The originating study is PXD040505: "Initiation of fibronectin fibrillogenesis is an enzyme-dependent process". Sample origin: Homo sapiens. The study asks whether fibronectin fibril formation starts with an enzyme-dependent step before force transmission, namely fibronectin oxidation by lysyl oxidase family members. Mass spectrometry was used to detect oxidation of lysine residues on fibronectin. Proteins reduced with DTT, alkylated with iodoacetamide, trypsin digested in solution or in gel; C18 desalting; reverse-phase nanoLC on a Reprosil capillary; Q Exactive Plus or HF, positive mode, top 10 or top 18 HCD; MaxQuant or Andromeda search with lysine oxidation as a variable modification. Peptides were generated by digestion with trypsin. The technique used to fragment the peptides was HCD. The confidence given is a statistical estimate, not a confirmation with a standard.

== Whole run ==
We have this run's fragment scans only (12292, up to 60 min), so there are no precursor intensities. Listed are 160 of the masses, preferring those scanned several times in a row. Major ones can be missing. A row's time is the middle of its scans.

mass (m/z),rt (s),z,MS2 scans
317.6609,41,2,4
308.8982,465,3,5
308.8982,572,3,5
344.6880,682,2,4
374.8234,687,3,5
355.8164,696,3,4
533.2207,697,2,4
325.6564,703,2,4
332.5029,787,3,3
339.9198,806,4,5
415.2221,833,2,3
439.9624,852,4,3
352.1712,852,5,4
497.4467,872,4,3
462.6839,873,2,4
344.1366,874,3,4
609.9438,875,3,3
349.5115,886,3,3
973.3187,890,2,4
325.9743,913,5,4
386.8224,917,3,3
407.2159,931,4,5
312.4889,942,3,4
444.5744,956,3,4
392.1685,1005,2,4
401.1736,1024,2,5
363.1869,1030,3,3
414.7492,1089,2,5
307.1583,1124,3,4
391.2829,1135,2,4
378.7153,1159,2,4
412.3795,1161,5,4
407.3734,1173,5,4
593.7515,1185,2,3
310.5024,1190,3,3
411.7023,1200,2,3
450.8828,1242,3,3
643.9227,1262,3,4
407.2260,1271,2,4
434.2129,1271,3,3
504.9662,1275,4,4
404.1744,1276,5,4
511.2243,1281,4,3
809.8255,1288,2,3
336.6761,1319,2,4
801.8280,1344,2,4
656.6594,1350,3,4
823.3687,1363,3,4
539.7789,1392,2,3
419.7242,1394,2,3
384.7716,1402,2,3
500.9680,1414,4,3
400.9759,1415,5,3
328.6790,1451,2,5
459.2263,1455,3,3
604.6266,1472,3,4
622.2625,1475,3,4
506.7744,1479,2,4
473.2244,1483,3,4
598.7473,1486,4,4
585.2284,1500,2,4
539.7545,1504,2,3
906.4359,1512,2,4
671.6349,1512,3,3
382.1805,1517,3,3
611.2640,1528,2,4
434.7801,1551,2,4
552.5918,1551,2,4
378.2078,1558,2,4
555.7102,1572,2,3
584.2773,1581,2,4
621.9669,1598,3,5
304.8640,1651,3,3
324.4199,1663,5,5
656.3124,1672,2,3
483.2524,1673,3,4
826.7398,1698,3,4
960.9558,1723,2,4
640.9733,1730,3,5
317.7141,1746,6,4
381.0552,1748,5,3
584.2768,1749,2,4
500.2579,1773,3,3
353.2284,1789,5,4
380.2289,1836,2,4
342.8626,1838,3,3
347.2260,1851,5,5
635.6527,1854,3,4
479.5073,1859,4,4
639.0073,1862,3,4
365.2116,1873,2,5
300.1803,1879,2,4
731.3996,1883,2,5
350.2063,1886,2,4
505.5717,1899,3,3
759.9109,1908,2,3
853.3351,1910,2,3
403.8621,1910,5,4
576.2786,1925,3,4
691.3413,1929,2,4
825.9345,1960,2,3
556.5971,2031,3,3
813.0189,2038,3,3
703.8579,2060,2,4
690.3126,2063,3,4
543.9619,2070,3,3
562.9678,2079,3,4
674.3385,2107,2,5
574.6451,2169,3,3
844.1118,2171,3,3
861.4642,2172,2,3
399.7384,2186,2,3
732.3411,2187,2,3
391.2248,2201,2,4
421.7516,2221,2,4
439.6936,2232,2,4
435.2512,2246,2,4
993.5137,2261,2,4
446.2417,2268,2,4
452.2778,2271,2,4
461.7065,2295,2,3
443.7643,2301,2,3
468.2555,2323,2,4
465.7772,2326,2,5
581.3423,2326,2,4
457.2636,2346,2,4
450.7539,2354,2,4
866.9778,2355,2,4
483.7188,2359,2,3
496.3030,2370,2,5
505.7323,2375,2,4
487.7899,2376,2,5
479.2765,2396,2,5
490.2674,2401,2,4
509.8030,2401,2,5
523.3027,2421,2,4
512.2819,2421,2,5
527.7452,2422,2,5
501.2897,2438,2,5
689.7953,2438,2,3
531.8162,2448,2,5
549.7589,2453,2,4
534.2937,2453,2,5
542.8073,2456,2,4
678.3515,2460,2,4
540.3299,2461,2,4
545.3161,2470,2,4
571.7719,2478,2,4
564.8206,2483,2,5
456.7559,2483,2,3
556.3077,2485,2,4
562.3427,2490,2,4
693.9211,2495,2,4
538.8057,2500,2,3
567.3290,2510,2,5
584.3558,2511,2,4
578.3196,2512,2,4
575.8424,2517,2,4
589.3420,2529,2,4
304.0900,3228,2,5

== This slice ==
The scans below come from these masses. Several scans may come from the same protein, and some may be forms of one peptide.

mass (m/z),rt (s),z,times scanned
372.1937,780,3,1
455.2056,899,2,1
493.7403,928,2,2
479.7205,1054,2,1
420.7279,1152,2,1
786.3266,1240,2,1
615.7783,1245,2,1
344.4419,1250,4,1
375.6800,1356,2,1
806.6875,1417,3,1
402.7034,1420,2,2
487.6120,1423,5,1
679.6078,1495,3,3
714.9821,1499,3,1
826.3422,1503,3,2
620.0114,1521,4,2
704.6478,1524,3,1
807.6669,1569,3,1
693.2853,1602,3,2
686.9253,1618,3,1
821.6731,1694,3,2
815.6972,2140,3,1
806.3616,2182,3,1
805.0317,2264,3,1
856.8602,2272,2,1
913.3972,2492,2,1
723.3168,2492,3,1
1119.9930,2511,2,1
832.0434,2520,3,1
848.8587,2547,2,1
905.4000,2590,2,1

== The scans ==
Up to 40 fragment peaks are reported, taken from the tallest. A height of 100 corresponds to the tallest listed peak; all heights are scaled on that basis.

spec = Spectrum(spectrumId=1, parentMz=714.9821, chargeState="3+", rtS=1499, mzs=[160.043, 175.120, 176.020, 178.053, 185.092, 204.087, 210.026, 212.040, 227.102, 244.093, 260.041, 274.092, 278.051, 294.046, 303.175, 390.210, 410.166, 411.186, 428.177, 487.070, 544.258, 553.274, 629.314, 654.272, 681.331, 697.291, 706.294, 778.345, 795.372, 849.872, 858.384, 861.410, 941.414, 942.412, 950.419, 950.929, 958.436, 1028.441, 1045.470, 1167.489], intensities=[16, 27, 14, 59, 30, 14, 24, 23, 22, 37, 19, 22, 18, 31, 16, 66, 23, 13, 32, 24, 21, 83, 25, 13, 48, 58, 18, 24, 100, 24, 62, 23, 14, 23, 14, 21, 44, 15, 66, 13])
Assigned peaks: 175.120 -> y1, 303.175 -> y2, 390.210 -> y3, 553.274 -> y4, 681.331 -> y5, 795.372 -> y6, 958.436 -> y7, 1045.470 -> y8, 858.384 -> y15++, 950.419 -> y17++, 244.093 -> b3, 428.177 -> b5, 654.272 -> b7, 778.345 -> y6-NH3, 941.414 -> y7-NH3, 1028.441 -> y8-NH3, 849.872 -> y15-NH3++, 410.166 -> b5-H2O, 1167.489 -> b13-H2O, 185.092 -> internal PS, 227.102 -> internal EP, 411.186 -> internal EPSP, 950.929 -> y17++ isotope
Best match: GGEPSPEGTTGQSYNQYSQR (secure, 99%)

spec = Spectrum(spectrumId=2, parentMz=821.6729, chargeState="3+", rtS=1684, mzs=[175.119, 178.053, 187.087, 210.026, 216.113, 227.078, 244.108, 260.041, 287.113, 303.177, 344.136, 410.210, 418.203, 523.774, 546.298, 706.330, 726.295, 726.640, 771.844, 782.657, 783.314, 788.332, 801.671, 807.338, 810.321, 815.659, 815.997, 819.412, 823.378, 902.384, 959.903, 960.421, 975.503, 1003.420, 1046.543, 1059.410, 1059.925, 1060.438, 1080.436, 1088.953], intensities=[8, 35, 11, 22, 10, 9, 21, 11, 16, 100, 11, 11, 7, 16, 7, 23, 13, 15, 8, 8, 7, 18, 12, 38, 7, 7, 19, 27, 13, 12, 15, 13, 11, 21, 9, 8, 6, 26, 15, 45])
Assigned peaks: 175.119 -> y1, 303.177 -> y2, 418.203 -> y3, 546.298 -> y4, 706.330 -> y5, 819.412 -> y6, 410.210 -> y6++, 975.503 -> y8, 1046.543 -> y9, 523.774 -> y9++, 771.844 -> y13++, 902.384 -> y15++, 959.903 -> y16++, 1003.420 -> y17++, 1060.438 -> y18++, 1088.953 -> y19++, 788.332 -> y20+++, 287.113 -> b2, 344.136 -> b3, 1080.436 -> y19-NH3++, 815.997 -> precursor-NH3+++, 216.113 -> internal WG-CO, 244.108 -> internal WG
Best match: (+43.01)-GWGNSDC(+57.02)THDEDAGVIC(+57.02)KDQR (favoured, 75%)

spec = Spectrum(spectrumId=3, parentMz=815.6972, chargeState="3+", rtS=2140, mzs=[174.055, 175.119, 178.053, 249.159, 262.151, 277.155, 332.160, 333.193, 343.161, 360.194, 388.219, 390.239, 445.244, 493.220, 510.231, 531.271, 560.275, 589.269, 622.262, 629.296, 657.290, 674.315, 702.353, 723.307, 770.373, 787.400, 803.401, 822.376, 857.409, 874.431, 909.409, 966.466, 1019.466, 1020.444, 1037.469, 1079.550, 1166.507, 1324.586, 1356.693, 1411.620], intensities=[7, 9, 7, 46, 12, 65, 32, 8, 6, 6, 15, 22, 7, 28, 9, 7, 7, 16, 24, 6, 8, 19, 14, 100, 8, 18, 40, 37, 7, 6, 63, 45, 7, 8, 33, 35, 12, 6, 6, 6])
Assigned peaks: 175.119 -> y1, 262.151 -> y2, 333.193 -> y3, 493.220 -> y4, 622.262 -> y5, 723.307 -> y6, 822.376 -> y7, 909.409 -> y8, 1037.469 -> y9, 1166.507 -> y10, 1324.586 -> y12, 1411.620 -> y13, 332.160 -> b2, 445.244 -> b3, 560.275 -> b4, 674.315 -> b5, 787.400 -> b6, 874.431 -> b7, 1019.466 -> y9-H2O, 1020.444 -> y9-NH3, 510.231 -> y9-H2O++, 657.290 -> b5-NH3, 770.373 -> b6-NH3, 857.409 -> b7-NH3, 343.161 -> internal LDN
Best match: IW(+31.99)LDNLSC(+57.02)SGTEQSVTEC(+57.02)ASR (probable, 90%)

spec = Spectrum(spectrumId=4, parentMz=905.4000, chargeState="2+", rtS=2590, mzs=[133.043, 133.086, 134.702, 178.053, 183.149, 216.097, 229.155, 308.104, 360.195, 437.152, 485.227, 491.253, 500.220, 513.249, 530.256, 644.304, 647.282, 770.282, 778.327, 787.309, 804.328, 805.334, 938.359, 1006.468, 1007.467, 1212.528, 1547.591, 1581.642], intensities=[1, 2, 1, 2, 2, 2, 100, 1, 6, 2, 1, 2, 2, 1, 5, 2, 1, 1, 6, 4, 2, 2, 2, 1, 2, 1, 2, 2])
Assigned peaks: 229.155 -> y2, 360.195 -> y3, 1006.468 -> y8, 216.097 -> b2, 530.256 -> b5, 644.304 -> b6, 804.328 -> b7, 1581.642 -> b13, 778.327 -> y6-H2O, 787.309 -> b7-NH3, 308.104 -> internal C(+57.02)F, 500.220 -> internal C(+57.02)PIE, 647.282 -> internal PIEC(+57.02)F, 133.043 -> immonium C(cam)
Best match: TNTNVNC(+57.02)PIEC(+57.02)FMPL (probable, 90%)

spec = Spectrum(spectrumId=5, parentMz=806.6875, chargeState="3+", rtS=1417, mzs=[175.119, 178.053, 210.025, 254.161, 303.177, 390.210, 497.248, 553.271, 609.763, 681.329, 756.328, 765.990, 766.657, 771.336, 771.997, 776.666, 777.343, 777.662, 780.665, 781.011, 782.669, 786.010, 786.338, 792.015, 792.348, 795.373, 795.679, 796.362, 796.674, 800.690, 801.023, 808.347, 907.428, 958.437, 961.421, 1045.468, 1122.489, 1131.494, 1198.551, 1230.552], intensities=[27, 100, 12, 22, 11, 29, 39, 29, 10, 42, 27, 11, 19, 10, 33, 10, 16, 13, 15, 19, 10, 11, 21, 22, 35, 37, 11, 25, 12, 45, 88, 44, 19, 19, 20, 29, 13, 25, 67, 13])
Assigned peaks: no ion series assigned
Best match: no peptide assigned

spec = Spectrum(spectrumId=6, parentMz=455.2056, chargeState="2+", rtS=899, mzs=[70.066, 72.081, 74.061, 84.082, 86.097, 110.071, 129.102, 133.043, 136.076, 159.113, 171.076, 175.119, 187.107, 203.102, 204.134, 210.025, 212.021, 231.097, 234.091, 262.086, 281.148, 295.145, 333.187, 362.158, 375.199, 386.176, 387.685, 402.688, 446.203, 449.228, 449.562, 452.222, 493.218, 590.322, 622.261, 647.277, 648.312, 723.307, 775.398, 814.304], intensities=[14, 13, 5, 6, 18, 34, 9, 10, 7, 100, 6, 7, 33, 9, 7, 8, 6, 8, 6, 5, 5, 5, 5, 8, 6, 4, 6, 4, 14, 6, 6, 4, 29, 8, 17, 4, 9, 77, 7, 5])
Against scan 3, the neutral mass is about 1535.67 Da lighter. Shared peaks include scan 3's y1, y3, y4, y5 and y6.
Assigned peaks: 175.119 -> y1, 333.187 -> y3, 493.218 -> y4, 622.261 -> y5, 723.307 -> y6, 362.158 -> y6++, 187.107 -> b2, 402.688 -> y7-H2O++, 159.113 -> a2, 446.203 -> precursor-H2O++, 203.102 -> internal TE-CO, 231.097 -> internal TE, 72.081 -> immonium V, 74.061 -> immonium T, 133.043 -> immonium C(cam)
Best match: SVTEC(+57.02)ASR (secure, 99%)

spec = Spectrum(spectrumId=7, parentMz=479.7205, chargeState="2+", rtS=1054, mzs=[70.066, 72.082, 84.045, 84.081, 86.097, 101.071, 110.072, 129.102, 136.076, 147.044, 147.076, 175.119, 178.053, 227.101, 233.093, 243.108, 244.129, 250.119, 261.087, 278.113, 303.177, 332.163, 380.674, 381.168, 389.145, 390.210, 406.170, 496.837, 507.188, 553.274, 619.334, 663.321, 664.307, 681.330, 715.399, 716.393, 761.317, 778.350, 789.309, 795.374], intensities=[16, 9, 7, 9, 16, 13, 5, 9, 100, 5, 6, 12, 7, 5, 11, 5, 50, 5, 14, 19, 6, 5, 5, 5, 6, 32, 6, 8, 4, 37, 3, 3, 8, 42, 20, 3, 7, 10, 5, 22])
Compared with scan 1, the neutral mass is about 1184.50 Da lighter. Shared peaks include that scan's y1, y2, y3, y4, y5 and y6.
Assigned peaks: 175.119 -> y1, 303.177 -> y2, 390.210 -> y3, 553.274 -> y4, 681.330 -> y5, 795.374 -> y6, 278.113 -> b2, 406.170 -> b3, 663.321 -> y5-H2O, 664.307 -> y5-NH3, 332.163 -> y5-H2O++, 778.350 -> y6-NH3, 261.087 -> b2-NH3, 389.145 -> b3-NH3, 250.119 -> a2, 243.108 -> internal NQ, 84.045 -> immonium Q-NH3, 101.071 -> immonium Q, 136.076 -> immonium Y
Best match: YNQYSQR (secure, 99%)

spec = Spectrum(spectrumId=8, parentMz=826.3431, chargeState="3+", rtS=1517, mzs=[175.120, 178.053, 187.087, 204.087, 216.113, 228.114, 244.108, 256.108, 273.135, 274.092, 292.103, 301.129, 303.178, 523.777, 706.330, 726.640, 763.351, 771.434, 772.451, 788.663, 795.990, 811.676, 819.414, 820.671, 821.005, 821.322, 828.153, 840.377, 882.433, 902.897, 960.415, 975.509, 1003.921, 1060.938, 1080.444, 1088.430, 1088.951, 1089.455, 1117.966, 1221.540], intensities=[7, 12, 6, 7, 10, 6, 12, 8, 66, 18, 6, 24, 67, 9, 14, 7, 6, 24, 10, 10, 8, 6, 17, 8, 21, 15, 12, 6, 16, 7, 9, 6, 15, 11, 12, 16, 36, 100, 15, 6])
Assigned peaks: no ion series assigned
Best match: no peptide assigned

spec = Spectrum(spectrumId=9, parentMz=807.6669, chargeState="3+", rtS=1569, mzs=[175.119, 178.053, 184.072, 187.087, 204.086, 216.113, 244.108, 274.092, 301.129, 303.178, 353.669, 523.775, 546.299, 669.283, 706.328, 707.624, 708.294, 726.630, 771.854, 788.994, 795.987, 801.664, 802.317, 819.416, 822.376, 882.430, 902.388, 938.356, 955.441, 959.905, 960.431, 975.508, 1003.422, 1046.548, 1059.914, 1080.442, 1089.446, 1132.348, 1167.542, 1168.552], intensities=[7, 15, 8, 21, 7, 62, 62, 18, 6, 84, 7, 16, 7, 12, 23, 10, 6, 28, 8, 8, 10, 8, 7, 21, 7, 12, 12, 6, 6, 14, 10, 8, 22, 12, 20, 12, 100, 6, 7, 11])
Assigned peaks: 175.119 -> y1, 303.178 -> y2, 546.299 -> y4, 706.328 -> y5, 353.669 -> y5++, 819.416 -> y6, 975.508 -> y8, 1046.548 -> y9, 523.775 -> y9++, 771.854 -> y13++, 822.376 -> y14++, 902.388 -> y15++, 959.905 -> y16++, 1003.422 -> y17++, 707.624 -> y18+++, 1089.446 -> y19++, 726.630 -> y19+++, 244.108 -> b2, 301.129 -> b3, 938.356 -> b17++, 1059.914 -> b19++, 1080.442 -> y19-H2O++, 216.113 -> a2, 801.664 -> precursor-H2O+++
Best match: GWGN(+0.98)SDC(+57.02)THDEDAGVIC(+57.02)KDQR (secure, 98%)

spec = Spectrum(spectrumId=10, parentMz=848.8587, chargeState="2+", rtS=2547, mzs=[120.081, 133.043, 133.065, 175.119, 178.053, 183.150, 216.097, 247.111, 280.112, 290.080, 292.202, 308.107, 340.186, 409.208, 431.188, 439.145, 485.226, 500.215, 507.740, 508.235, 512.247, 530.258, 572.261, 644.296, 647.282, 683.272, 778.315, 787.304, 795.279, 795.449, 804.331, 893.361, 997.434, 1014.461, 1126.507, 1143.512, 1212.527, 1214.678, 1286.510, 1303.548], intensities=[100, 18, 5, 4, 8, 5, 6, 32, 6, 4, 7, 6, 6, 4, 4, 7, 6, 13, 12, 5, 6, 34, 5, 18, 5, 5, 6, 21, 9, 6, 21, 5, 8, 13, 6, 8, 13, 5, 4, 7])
Compared with scan 4, the neutral mass is about 113.08 Da lighter. Shared peaks include that scan's b2, b5, b6 and b7. Shifted by that mass: scan 4's y3 to 247.111 (y2 here).
Assigned peaks: 247.111 -> y2, 216.097 -> b2, 431.188 -> b4, 530.258 -> b5, 644.296 -> b6, 804.331 -> b7, 1014.461 -> b9, 1143.512 -> b10, 1303.548 -> b11, 778.315 -> y6-H2O, 512.247 -> b5-H2O, 787.304 -> b7-NH3, 997.434 -> b9-NH3, 1286.510 -> b11-NH3, 280.112 -> internal C(+57.02)F-CO, 290.080 -> internal EC(+57.02), 308.107 -> internal C(+57.02)F, 340.186 -> internal PIE, 439.145 -> internal C(+57.02)FM, 500.215 -> internal C(+57.02)PIE, 647.282 -> internal PIEC(+57.02)F, 120.081 -> immonium F, 133.043 -> immonium C(cam)
Best match: TNTNVNC(+57.02)PIEC(+57.02)FMP (secure, 99%)

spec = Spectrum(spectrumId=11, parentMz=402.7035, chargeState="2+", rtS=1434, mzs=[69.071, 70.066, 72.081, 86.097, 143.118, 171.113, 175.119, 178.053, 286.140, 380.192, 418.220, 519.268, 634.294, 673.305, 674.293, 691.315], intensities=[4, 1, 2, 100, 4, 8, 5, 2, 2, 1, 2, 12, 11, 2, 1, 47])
Assigned peaks: 175.119 -> y1, 519.268 -> y4, 634.294 -> y5, 691.315 -> y6, 171.113 -> b2, 286.140 -> b3, 673.305 -> y6-H2O, 674.293 -> y6-NH3, 143.118 -> a2, 86.097 -> immonium L/I
Best match: IGDALC(+57.02)R (secure, 98%)

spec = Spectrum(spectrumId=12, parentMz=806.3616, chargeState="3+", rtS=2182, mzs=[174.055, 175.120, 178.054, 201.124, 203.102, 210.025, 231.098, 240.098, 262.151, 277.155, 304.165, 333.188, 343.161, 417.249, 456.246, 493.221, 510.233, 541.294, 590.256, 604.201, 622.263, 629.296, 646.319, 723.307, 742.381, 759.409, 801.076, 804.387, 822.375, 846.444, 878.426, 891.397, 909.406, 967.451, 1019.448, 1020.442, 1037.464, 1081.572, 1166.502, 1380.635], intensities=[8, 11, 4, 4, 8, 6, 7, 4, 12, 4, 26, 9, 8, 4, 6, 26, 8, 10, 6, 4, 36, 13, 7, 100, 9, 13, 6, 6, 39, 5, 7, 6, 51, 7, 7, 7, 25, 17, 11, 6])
Relative to scan 3, this peptide measures about 28.01 Da lighter. Shared peaks include that scan's y3, y4, y5, y6, y7, y8, y9 and y10. Moved by the same mass: that scan's b5 to 646.319, b6 to 759.409, b7 to 846.444.
Assigned peaks: 175.120 -> y1, 262.151 -> y2, 333.188 -> y3, 493.221 -> y4, 622.263 -> y5, 723.307 -> y6, 822.375 -> y7, 909.406 -> y8, 1037.464 -> y9, 1166.502 -> y10, 304.165 -> b2, 417.249 -> b3, 646.319 -> b5, 759.409 -> b6, 846.444 -> b7, 1380.635 -> b12, 891.397 -> y8-H2O, 1019.448 -> y9-H2O, 1020.442 -> y9-NH3, 510.233 -> y9-H2O++, 629.296 -> b5-NH3, 742.381 -> b6-NH3, 201.124 -> internal LS, 203.102 -> internal TE-CO, 231.098 -> internal TE, 343.161 -> internal LDN, 456.246 -> internal LDNL
Best match: IW(+3.99)LDNLSC(+57.02)SGTEQSVTEC(+57.02)ASR (probable, 90%)

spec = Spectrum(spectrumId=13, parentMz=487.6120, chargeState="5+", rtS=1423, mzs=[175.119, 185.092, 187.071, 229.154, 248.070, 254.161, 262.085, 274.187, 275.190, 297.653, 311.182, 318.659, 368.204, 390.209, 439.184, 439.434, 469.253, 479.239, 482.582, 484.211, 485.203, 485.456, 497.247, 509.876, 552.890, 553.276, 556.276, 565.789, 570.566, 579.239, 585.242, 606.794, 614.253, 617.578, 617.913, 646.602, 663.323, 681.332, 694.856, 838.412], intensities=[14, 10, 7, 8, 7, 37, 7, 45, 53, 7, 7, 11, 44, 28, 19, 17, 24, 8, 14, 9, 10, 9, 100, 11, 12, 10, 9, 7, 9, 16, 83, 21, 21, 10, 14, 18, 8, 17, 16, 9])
Assigned peaks: 175.119 -> y1, 390.209 -> y3, 553.276 -> y4, 254.161 -> b2, 311.182 -> b3, 368.204 -> b4, 497.247 -> b5, 297.653 -> b6++, 681.332 -> b7, 479.239 -> b5-H2O, 663.323 -> b7-H2O, 469.253 -> a5, 484.211 -> precursor-NH3^5
Best match: RPGGEPSPEGTTGQSYNQYSQR and a calcium ion in place of two protons (+37.947 Da), position not fixed by the fragments (uncertain, 40%)

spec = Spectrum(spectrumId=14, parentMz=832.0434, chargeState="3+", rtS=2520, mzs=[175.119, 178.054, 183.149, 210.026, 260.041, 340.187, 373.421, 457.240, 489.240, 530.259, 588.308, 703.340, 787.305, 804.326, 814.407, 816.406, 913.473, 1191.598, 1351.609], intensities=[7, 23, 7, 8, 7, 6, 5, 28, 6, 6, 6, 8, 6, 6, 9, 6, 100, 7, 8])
Relative to scan 4, the neutral mass is about 684.32 Da heavier. Recurring here: scan 4's b5 and b7. Moved by the same mass: scan 4's y2 to 913.473 (y8 here).
Assigned peaks: 175.119 -> y1, 489.240 -> y4, 588.308 -> y5, 703.340 -> y6, 913.473 -> y8, 457.240 -> y8++, 1351.609 -> y11, 530.259 -> b5, 804.326 -> b7, 787.305 -> b7-NH3, 340.187 -> internal PIE
Best match: TNTNVNC(+57.02)PIEC(+57.02)FMPLDVQADR (secure, 99%)

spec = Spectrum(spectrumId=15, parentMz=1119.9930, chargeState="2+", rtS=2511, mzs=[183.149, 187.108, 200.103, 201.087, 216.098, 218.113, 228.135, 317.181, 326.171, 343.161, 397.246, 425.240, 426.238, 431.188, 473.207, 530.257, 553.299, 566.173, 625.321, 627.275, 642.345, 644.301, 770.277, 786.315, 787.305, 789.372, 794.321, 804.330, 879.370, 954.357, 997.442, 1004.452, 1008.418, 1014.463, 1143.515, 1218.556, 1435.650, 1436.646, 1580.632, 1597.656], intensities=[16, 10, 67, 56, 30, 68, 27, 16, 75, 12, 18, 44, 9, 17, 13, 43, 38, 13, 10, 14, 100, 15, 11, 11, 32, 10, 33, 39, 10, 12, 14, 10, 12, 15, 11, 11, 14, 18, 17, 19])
Against scan 4, this peptide measures about 429.19 Da heavier. Recurring here: that scan's b2, b5, b6 and b7. Moved by the same mass: scan 4's y3 to 789.372 (y7 here), y8 to 1435.650 (y12 here).
Assigned peaks: 218.113 -> y2, 317.181 -> y3, 642.345 -> y6, 789.372 -> y7, 1435.650 -> y12, 216.098 -> b2, 431.188 -> b4, 530.257 -> b5, 644.301 -> b6, 804.330 -> b7, 1014.463 -> b9, 1143.515 -> b10, 1597.656 -> b13, 200.103 -> y2-H2O, 201.087 -> y2-NH3, 625.321 -> y6-NH3, 627.275 -> b6-NH3, 786.315 -> b7-H2O, 787.305 -> b7-NH3, 997.442 -> b9-NH3, 1580.632 -> b13-NH3, 228.135 -> internal VQ, 326.171 -> internal PLD, 343.161 -> internal DVQ, 425.240 -> internal PLDV, 473.207 -> internal M(+15.99)PLD, 553.299 -> internal PLDVQ, 794.321 -> internal PIEC(+57.02)FM(+15.99), 1436.646 -> y12 isotope
Best match: TNTNVNC(+57.02)PIEC(+57.02)FM(+15.99)PLDVQA (secure, 99%)

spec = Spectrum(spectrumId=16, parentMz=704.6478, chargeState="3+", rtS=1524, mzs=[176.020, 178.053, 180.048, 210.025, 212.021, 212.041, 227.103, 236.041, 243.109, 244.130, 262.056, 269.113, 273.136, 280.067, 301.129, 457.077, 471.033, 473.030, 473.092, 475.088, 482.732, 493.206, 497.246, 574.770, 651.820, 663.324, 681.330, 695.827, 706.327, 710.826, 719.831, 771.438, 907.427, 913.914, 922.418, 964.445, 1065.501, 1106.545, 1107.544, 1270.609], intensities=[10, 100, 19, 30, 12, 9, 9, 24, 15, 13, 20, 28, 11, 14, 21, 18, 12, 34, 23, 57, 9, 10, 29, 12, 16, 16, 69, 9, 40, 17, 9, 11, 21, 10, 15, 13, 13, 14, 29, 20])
Assigned peaks: 269.113 -> y2, 497.246 -> b5, 681.330 -> b7, 907.427 -> b9, 964.445 -> b10, 482.732 -> b10++, 1065.501 -> b11, 719.831 -> b15++, 922.418 -> b18++, 493.206 -> y4-H2O, 663.324 -> b7-H2O, 574.770 -> b12-H2O++, 710.826 -> b15-H2O++, 913.914 -> b18-NH3++
Best match: RPGGEPSPEGTTGQSYNQYS (probable, 90%)

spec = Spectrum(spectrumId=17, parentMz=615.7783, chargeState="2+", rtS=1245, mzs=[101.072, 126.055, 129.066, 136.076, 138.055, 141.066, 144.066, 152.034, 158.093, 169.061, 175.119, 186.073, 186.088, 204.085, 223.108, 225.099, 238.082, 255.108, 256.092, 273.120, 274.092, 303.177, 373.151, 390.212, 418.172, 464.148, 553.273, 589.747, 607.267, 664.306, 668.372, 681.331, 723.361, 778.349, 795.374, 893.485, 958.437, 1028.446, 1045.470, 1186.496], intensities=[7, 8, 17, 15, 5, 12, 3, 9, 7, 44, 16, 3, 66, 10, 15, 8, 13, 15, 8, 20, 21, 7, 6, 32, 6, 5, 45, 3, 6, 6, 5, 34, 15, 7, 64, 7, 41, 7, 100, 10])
Compared with scan 7, the neutral mass is about 272.12 Da heavier. Recurring here: that scan's y1, y2, y3, y4, y5 and y6.
Assigned peaks: 175.119 -> y1, 303.177 -> y2, 390.212 -> y3, 553.273 -> y4, 681.331 -> y5, 795.374 -> y6, 958.437 -> y7, 1045.470 -> y8, 186.088 -> b2, 273.120 -> b3, 664.306 -> y5-NH3, 778.349 -> y6-NH3, 1028.446 -> y8-NH3, 169.061 -> b2-NH3, 255.108 -> b3-H2O, 256.092 -> b3-NH3, 418.172 -> b4-H2O, 158.093 -> a2, 607.267 -> precursor-NH3++, 101.072 -> immonium Q, 136.076 -> immonium Y
Best match: GQSYNQYSQR (secure, 99%)

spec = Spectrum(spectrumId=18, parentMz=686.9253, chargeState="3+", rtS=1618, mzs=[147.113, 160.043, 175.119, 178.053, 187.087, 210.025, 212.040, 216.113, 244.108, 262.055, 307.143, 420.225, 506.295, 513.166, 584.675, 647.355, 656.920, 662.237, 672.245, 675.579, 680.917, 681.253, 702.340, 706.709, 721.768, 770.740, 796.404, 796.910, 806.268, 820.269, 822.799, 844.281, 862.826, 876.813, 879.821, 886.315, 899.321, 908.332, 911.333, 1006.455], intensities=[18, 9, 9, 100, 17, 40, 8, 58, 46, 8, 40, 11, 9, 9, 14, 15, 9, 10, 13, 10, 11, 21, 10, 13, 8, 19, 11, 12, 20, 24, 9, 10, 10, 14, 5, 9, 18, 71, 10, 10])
Assigned peaks: 147.113 -> y1, 307.143 -> y2, 420.225 -> y3, 647.355 -> y6, 1006.455 -> y9, 822.799 -> y14++, 879.821 -> y15++, 908.332 -> y16++, 244.108 -> b2, 584.675 -> b10++, 706.709 -> b12++, 770.740 -> b14++, 820.269 -> b15++, 876.813 -> b16++, 899.321 -> y16-H2O++, 216.113 -> a2, 680.917 -> precursor-H2O+++, 681.253 -> precursor-NH3+++
Best match: GWGNSDC(+57.02)THDEDAGVIC(+57.02)K with a calcium ion in place of two protons (+37.947 Da); the site is not settled (probable, 90%)

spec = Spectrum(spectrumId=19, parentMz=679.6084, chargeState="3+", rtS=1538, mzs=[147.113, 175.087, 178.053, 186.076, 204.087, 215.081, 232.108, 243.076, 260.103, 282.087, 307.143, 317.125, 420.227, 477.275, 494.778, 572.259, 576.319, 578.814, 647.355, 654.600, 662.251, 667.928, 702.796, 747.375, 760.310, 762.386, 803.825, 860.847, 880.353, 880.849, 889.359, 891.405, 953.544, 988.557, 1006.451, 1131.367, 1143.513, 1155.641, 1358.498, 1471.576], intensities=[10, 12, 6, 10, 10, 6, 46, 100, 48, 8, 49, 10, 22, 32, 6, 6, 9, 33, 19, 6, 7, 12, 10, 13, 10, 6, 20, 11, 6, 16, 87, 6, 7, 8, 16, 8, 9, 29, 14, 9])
Against scan 18, the neutral mass is about 21.95 Da lighter. The peaks in common include scan 18's y1, y2, y3, y6 and y9.
Assigned peaks: 147.113 -> y1, 307.143 -> y2, 420.227 -> y3, 576.319 -> y5, 647.355 -> y6, 762.386 -> y7, 1006.451 -> y9, 1143.513 -> y10, 572.259 -> y10++, 702.796 -> y12++, 760.310 -> y13++, 803.825 -> y14++, 860.847 -> y15++, 889.359 -> y16++, 260.103 -> b2, 317.125 -> b3, 880.353 -> y16-H2O++, 880.849 -> y16-NH3++, 232.108 -> a2
Best match: GW(+15.99)GNSDC(+57.02)THDEDAGVIC(+57.02)K (favoured, 75%)

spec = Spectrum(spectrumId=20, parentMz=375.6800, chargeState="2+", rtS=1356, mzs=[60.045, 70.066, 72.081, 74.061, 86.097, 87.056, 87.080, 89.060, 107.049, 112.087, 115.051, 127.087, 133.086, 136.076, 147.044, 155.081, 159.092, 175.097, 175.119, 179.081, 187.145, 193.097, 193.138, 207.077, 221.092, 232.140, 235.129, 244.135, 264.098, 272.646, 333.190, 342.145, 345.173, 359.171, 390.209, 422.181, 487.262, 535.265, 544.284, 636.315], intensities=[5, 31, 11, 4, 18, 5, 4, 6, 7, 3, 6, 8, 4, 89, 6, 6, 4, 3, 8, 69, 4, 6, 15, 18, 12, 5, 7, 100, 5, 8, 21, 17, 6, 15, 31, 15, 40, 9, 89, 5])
Assigned peaks: 175.119 -> y1, 232.140 -> y2, 333.190 -> y3, 390.209 -> y4, 487.262 -> y5, 244.135 -> y5++, 544.284 -> y6, 272.646 -> y6++, 207.077 -> b1, 264.098 -> b2, 235.129 -> y5-H2O++, 179.081 -> a1, 127.087 -> internal GP-CO, 155.081 -> internal GP, 70.066 -> immonium P, 74.061 -> immonium T, 112.087 -> immonium R-NH3, 136.076 -> immonium Y
Best match: (+43.01)-YGPGTGR (probable, 85%)

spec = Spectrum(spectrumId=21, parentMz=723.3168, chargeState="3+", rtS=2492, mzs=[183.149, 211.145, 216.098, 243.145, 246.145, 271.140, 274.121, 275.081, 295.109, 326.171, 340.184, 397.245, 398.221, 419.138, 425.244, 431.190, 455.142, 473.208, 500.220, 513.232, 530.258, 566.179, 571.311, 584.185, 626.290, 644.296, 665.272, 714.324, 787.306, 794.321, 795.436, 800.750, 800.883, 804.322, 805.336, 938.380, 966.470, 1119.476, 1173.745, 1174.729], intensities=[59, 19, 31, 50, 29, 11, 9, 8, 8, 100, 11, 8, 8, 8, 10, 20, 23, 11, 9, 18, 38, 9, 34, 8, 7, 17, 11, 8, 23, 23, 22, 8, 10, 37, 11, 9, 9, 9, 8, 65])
Relative to scan 15, this peptide measures about 71.04 Da lighter. Recurring here: that scan's b2, b4, b5, b6 and b7. Shifted by that mass: scan 15's y3 to 246.145 (y2 here), y6 to 571.311 (y5 here).
Assigned peaks: 246.145 -> y2, 571.311 -> y5, 216.098 -> b2, 431.190 -> b4, 530.258 -> b5, 644.296 -> b6, 804.322 -> b7, 513.232 -> b5-NH3, 626.290 -> b6-H2O, 787.306 -> b7-NH3, 326.171 -> internal PLD, 340.184 -> internal PIE, 455.142 -> internal C(+57.02)FM(+15.99), 473.208 -> internal M(+15.99)PLD, 500.220 -> internal C(+57.02)PIE, 584.185 -> internal EC(+57.02)FM(+15.99), 794.321 -> internal PIEC(+57.02)FM(+15.99)
Best match: TNTNVNC(+57.02)PIEC(+57.02)FM(+15.99)PLDVQ (favoured, 70%); TNTNVNC(+57.02)P(+15.99)IEC(+57.02)FMPLDVQ (outside chance, 20%)
These differ only in where the modification sits.

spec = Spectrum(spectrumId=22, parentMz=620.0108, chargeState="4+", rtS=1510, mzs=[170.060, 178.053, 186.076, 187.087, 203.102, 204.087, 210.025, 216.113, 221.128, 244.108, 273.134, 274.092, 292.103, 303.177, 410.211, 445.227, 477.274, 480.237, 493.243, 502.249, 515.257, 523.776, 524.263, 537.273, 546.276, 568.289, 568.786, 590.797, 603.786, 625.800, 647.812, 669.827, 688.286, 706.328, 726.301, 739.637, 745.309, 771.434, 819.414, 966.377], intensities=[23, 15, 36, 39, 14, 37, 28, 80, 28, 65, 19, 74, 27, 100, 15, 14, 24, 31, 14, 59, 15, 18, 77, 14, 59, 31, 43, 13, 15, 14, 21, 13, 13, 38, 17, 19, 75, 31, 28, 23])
Assigned peaks: 303.177 -> y2, 706.328 -> y5, 819.414 -> y6, 410.211 -> y6++, 523.776 -> y9++, 688.286 -> y17+++, 726.301 -> y18+++, 745.309 -> y19+++, 244.108 -> b2, 966.377 -> b17++, 515.257 -> y9-NH3++, 216.113 -> a2, 273.134 -> a3
Best match: GWGNSDC(+57.02)TH(+57.02)DEDAGVIC(+57.02)KDQR (outside chance, 15%); GWGNSDC(+57.02)THDE(+57.02)DAGVIC(+57.02)KDQR (outside chance, 5%); GWGNSDC(+57.02)THD(+57.02)EDAGVIC(+57.02)KDQR (outside chance, 5%); GWGNSDC(+57.02)THDED(+57.02)AGVIC(+57.02)KDQR (outside chance, 5%)
These differ only in where the modification sits.

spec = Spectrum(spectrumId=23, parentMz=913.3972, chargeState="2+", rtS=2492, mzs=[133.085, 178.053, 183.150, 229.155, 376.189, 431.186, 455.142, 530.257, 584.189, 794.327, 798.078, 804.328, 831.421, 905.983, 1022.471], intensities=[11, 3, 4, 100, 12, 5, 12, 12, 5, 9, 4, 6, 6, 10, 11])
Compared with scan 4, this peptide measures about 15.99 Da heavier. Shared peaks include that scan's b5, b7 and y2. Shifted by that mass: scan 4's y3 to 376.189, y8 to 1022.471.
Assigned peaks: 229.155 -> y2, 376.189 -> y3, 1022.471 -> y8, 431.186 -> b4, 530.257 -> b5, 804.328 -> b7, 794.327 -> y6-H2O, 455.142 -> internal C(+57.02)FM(+15.99)
Best match: TNTNVNC(+57.02)PIEC(+57.02)FM(+15.99)PL (probable, 90%)

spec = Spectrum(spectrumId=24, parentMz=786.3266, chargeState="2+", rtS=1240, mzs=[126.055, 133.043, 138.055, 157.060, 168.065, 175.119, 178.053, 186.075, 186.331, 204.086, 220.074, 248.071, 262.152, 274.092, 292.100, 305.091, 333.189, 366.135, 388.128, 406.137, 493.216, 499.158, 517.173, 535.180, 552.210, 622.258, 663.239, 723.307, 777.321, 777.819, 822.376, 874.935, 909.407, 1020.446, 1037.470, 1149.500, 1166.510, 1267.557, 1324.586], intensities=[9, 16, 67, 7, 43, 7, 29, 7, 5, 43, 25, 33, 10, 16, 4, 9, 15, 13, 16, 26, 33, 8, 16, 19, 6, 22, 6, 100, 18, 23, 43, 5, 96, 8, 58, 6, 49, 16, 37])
Against scan 6, the neutral mass is about 662.24 Da heavier. The peaks in common include that scan's y1, y3, y4, y5 and y6.
Assigned peaks: 175.119 -> y1, 262.152 -> y2, 333.189 -> y3, 493.216 -> y4, 622.258 -> y5, 723.307 -> y6, 822.376 -> y7, 909.407 -> y8, 1037.470 -> y9, 1166.510 -> y10, 1267.557 -> y11, 1324.586 -> y12, 248.071 -> b2, 305.091 -> b3, 406.137 -> b4, 535.180 -> b5, 663.239 -> b6, 1020.446 -> y9-NH3, 388.128 -> b4-H2O, 517.173 -> b5-H2O, 133.043 -> a1, 220.074 -> a2, 777.321 -> precursor-H2O++, 777.819 -> precursor-NH3++
Best match: C(+57.02)SGTEQSVTEC(+57.02)ASR (secure, 99%)

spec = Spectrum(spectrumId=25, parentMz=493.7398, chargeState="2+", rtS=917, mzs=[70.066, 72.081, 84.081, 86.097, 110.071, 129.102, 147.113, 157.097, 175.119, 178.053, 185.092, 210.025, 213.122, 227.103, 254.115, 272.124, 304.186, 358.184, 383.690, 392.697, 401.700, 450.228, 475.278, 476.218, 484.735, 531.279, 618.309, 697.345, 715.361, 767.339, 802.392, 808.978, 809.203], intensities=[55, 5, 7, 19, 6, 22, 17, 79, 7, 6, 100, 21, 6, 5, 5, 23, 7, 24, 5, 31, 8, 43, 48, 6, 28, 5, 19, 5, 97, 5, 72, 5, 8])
Assigned peaks: 147.113 -> y1, 531.279 -> y5, 618.309 -> y6, 715.361 -> y7, 358.184 -> y7++, 802.392 -> y8, 401.700 -> y8++, 450.228 -> y9++, 185.092 -> b2, 272.124 -> b3, 129.102 -> y1-H2O, 697.345 -> y7-H2O, 392.697 -> y8-H2O++, 254.115 -> b3-H2O, 157.097 -> a2, 484.735 -> precursor-H2O++, 227.103 -> internal PE, 70.066 -> immonium P, 84.081 -> immonium K-NH3
Best match: SPSPSTGPEK (secure, 99%)

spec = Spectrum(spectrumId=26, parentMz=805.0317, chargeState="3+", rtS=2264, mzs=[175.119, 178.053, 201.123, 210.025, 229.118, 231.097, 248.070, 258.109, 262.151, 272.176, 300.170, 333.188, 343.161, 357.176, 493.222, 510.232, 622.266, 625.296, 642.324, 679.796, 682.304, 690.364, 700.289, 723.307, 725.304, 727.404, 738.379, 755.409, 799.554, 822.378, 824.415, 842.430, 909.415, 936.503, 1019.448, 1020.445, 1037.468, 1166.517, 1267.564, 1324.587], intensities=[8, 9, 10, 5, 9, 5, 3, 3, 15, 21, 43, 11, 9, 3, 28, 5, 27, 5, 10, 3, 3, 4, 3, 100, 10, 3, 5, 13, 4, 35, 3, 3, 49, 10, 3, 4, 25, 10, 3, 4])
Relative to scan 12, the neutral mass is about 3.99 Da lighter. Recurring here: scan 12's y3, y4, y5, y6, y7, y8, y9 and y10. Moved by the same mass: scan 12's b2 to 300.170, b5 to 642.324, b6 to 755.409.
Assigned peaks: 175.119 -> y1, 262.151 -> y2, 333.188 -> y3, 493.222 -> y4, 622.266 -> y5, 723.307 -> y6, 822.378 -> y7, 909.415 -> y8, 1037.468 -> y9, 1166.517 -> y10, 1267.564 -> y11, 1324.587 -> y12, 300.170 -> b2, 642.324 -> b5, 755.409 -> b6, 842.430 -> b7, 1019.448 -> y9-H2O, 1020.445 -> y9-NH3, 510.232 -> y9-H2O++, 625.296 -> b5-NH3, 738.379 -> b6-NH3, 272.176 -> a2, 201.123 -> internal LS, 229.118 -> internal LD, 231.097 -> internal TE, 248.070 -> internal SC(+57.02), 258.109 -> internal EQ, 343.161 -> internal LDN
Best match: IWLDNLSC(+57.02)SGTEQSVTEC(+57.02)ASR (secure, 99%)

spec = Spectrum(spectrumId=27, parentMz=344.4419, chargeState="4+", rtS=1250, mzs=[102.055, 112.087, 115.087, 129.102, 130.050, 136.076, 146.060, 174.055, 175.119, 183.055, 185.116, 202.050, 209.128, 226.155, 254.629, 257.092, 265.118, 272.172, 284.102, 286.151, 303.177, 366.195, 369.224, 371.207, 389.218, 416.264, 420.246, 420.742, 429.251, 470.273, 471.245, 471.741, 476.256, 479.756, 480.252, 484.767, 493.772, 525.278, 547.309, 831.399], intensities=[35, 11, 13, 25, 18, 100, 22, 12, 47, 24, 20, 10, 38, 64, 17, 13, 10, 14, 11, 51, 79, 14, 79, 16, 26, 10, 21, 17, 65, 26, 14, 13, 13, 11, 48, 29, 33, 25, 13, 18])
Assigned peaks: 175.119 -> y1, 303.177 -> y2, 416.264 -> y3, 429.251 -> y7++, 493.772 -> y8++, 226.155 -> b2, 389.218 -> b3, 366.195 -> b6++, 480.252 -> b8++, 286.151 -> y2-NH3, 420.246 -> y7-H2O++, 420.742 -> y7-NH3++, 484.767 -> y8-H2O++, 209.128 -> b2-NH3, 371.207 -> b3-H2O, 471.245 -> b8-H2O++, 471.741 -> b8-NH3++, 102.055 -> immonium E, 112.087 -> immonium R-NH3, 136.076 -> immonium Y
Best match: KPYEGRVEIQR (secure, 99%)

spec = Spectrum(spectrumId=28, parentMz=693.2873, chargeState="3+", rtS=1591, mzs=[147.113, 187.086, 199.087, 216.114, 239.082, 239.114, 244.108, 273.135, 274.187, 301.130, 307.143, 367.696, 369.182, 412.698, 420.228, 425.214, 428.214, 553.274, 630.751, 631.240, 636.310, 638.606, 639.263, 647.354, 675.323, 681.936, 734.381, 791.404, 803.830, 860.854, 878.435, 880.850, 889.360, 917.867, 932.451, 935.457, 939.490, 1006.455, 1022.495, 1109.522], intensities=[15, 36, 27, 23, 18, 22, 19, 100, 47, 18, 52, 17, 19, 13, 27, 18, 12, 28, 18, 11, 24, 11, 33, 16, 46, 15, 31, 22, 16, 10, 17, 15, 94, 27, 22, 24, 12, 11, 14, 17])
Assigned peaks: 147.113 -> y1, 307.143 -> y2, 420.228 -> y3, 647.354 -> y6, 1006.455 -> y9, 803.830 -> y14++, 860.854 -> y15++, 889.360 -> y16++, 301.130 -> b2, 880.850 -> y16-NH3++, 273.135 -> a2
Best match: (+57.02)-GWGNSDC(+57.02)THDEDAGVIC(+57.02)K (outside chance, 30%); GWGNSDC(+57.02)TH(+57.02)DEDAGVIC(+57.02)K (outside chance, 5%)
These differ only in where the modification sits.

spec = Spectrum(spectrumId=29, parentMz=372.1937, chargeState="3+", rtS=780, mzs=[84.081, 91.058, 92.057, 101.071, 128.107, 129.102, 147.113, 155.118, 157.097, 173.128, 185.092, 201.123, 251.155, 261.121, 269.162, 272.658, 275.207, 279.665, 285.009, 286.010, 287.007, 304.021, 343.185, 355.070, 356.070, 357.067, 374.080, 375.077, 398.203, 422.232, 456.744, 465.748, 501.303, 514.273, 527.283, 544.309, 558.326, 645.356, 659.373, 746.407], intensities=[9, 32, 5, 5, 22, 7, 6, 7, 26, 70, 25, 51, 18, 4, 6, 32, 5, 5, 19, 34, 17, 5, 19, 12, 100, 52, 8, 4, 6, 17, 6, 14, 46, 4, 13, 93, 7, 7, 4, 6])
Against scan 25, the neutral mass is about 128.09 Da heavier. Recurring here: that scan's b2 and y1. Moved by the same mass, divided by the ion's charge: that scan's y5 to 659.373 (y6 here), y6 to 746.407 (y7 here), y7++ to 422.232 (y8++ here), y8++ to 465.748 (y9++ here), y9++ to 514.273 (y10++ here).
Assigned peaks: 147.113 -> y1, 275.207 -> y2, 501.303 -> y4, 251.155 -> y4++, 558.326 -> y5, 279.665 -> y5++, 659.373 -> y6, 746.407 -> y7, 422.232 -> y8++, 465.748 -> y9++, 514.273 -> y10++, 343.185 -> y10+++, 185.092 -> b2, 129.102 -> y1-H2O, 456.744 -> y9-H2O++, 157.097 -> a2, 84.081 -> immonium K-NH3
Best match: SPSPSTGPEKK (secure, 99%)

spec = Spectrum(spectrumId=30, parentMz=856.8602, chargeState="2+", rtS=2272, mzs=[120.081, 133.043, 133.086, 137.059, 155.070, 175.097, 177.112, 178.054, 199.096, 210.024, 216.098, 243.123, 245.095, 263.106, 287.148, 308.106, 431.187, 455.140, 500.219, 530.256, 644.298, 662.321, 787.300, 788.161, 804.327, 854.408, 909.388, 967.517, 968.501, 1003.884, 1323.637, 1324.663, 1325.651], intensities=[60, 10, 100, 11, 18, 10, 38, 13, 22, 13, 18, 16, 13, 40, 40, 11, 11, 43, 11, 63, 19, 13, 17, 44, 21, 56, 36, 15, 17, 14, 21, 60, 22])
Compared with scan 10, the neutral mass is about 16.00 Da heavier. Recurring here: that scan's b2, b4, b5, b6 and b7. Shifted by that mass: scan 10's y2 to 263.106.
Assigned peaks: 263.106 -> y2, 909.388 -> y7, 216.098 -> b2, 431.187 -> b4, 530.256 -> b5, 644.298 -> b6, 804.327 -> b7, 245.095 -> y2-H2O, 787.300 -> b7-NH3, 455.140 -> internal C(+57.02)FM(+15.99), 500.219 -> internal C(+57.02)PIE, 120.081 -> immonium F, 133.043 -> immonium C(cam)
Best match: TNTNVNC(+57.02)PIEC(+57.02)FM(+15.99)P (favoured, 75%); TNTNVNC(+57.02)PIEC(+57.02)FMP(+15.99) (outside chance, 15%)
These differ only in where the modification sits.

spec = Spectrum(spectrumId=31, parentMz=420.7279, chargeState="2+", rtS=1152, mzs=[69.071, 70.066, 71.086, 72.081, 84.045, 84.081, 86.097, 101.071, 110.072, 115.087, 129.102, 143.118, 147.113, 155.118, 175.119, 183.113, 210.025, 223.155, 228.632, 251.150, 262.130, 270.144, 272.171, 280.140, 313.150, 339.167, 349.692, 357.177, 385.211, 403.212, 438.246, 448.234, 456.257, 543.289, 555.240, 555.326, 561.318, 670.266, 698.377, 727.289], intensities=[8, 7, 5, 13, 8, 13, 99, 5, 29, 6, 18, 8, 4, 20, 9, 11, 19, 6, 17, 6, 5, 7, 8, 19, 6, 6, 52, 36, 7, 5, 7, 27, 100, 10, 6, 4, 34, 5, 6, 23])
Assigned peaks: 175.119 -> y1, 448.234 -> y3, 561.318 -> y4, 698.377 -> y5, 349.692 -> y5++, 385.211 -> y6++, 280.140 -> b3, 262.130 -> b3-H2O, 115.087 -> a2, 223.155 -> internal HI-CO, 251.150 -> internal HI, 86.097 -> immonium L/I, 110.072 -> immonium H
Best match: AAHILC(+57.02)R (secure, 99%)

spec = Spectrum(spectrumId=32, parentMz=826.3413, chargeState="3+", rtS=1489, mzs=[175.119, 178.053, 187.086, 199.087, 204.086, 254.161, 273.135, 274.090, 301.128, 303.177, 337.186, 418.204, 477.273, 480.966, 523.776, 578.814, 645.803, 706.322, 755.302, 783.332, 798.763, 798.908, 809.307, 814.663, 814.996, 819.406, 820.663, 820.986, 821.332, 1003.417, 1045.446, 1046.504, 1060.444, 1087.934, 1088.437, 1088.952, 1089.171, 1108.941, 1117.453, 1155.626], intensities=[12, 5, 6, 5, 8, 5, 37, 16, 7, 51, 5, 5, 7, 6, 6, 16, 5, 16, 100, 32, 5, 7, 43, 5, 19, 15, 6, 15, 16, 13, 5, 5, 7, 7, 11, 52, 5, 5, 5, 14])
Assigned peaks: 175.119 -> y1, 303.177 -> y2, 418.204 -> y3, 706.322 -> y5, 819.406 -> y6, 523.776 -> y9++, 645.803 -> y11++, 1003.417 -> y17++, 1060.444 -> y18++, 1088.952 -> y19++, 301.128 -> b2, 1087.934 -> b19++, 273.135 -> a2, 820.663 -> precursor-NH3+++, 1088.437 -> b19++ isotope
Best match: (+57.02)-GWGNSDC(+57.02)THDEDAGVIC(+57.02)KDQR (outside chance, 35%)

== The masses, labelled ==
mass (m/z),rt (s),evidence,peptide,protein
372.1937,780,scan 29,SPSPSTGPEKK,LOXL3
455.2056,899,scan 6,SVTEC(+57.02)ASR,LOXL3
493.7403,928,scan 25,SPSPSTGPEK,LOXL3
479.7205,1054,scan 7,YNQYSQR,FN1
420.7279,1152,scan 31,AAHILC(+57.02)R,LOXL3
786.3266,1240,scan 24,C(+57.02)SGTEQSVTEC(+57.02)ASR,LOXL3
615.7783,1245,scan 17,GQSYNQYSQR,FN1
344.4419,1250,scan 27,KPYEGRVEIQR,LOXL3
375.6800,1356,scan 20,(+43.01)-YGPGTGR,LOXL3
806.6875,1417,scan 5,no label,-
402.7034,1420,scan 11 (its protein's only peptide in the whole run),IGDALC(+57.02)R,GPR183 (rests on one peptide)
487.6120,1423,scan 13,RPGGEPSPEGTTGQSYNQYSQR with a calcium ion in place of two protons (+37.947 Da); the site is not settled (only a guess),"FN1, if the peptide is right"
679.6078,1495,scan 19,GW(+15.99)GNSDC(+57.02)THDEDAGVIC(+57.02)K (uncertain),"LOXL3, if the peptide is right"
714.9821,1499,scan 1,GGEPSPEGTTGQSYNQYSQR,FN1
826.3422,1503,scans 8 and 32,(+57.02)-GWGNSDC(+57.02)THDEDAGVIC(+57.02)KDQR (only a guess),"LOXL3, if the peptide is right"
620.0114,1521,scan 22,GWGNSDC(+57.02)TH(+57.02)DEDAGVIC(+57.02)KDQR (only a guess),"LOXL3, if the peptide is right"
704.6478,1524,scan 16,RPGGEPSPEGTTGQSYNQYS,FN1
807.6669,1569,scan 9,GWGN(+0.98)SDC(+57.02)THDEDAGVIC(+57.02)KDQR,LOXL3
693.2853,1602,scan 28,(+57.02)-GWGNSDC(+57.02)THDEDAGVIC(+57.02)K (only a guess),"LOXL3, if the peptide is right"
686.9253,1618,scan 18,"GWGNSDC(+57.02)THDEDAGVIC(+57.02)K plus a calcium ion in place of two protons (+37.947 Da), site not determined",LOXL3
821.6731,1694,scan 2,(+43.01)-GWGNSDC(+57.02)THDEDAGVIC(+57.02)KDQR (uncertain),"LOXL3, if the peptide is right"
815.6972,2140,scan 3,IW(+31.99)LDNLSC(+57.02)SGTEQSVTEC(+57.02)ASR,LOXL3
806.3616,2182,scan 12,IW(+3.99)LDNLSC(+57.02)SGTEQSVTEC(+57.02)ASR,LOXL3
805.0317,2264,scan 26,IWLDNLSC(+57.02)SGTEQSVTEC(+57.02)ASR,LOXL3
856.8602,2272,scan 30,TNTNVNC(+57.02)PIEC(+57.02)FM(+15.99)P (site uncertain),FN1
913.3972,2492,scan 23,TNTNVNC(+57.02)PIEC(+57.02)FM(+15.99)PL,FN1
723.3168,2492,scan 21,TNTNVNC(+57.02)PIEC(+57.02)FM(+15.99)PLDVQ (site uncertain),FN1
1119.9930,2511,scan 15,TNTNVNC(+57.02)PIEC(+57.02)FM(+15.99)PLDVQA,FN1
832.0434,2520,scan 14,TNTNVNC(+57.02)PIEC(+57.02)FMPLDVQADR,FN1
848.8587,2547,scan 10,TNTNVNC(+57.02)PIEC(+57.02)FMP,FN1
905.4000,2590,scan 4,TNTNVNC(+57.02)PIEC(+57.02)FMPL,FN1

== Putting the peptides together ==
- Scans 1, 4, 7, 10, 14, 15, 16, 17, 21, 23 and 30: 9 peptides of Fibronectin (FN1, P02751). These scans cover residues 2426-2447 and 2452-2472 of its 2477 residues. Scan 13 may belong here too.
- Scans 3, 6, 9, 12, 18, 20, 24, 25, 26, 27, 29 and 31: 10 peptides of Lysyl oxidase homolog 3 (LOXL3, P58215). These scans cover residues 26-36, 52-62, 78-84 and 100-148 of its 753 residues. Scans 2, 19, 22, 28 and 32 may belong here too.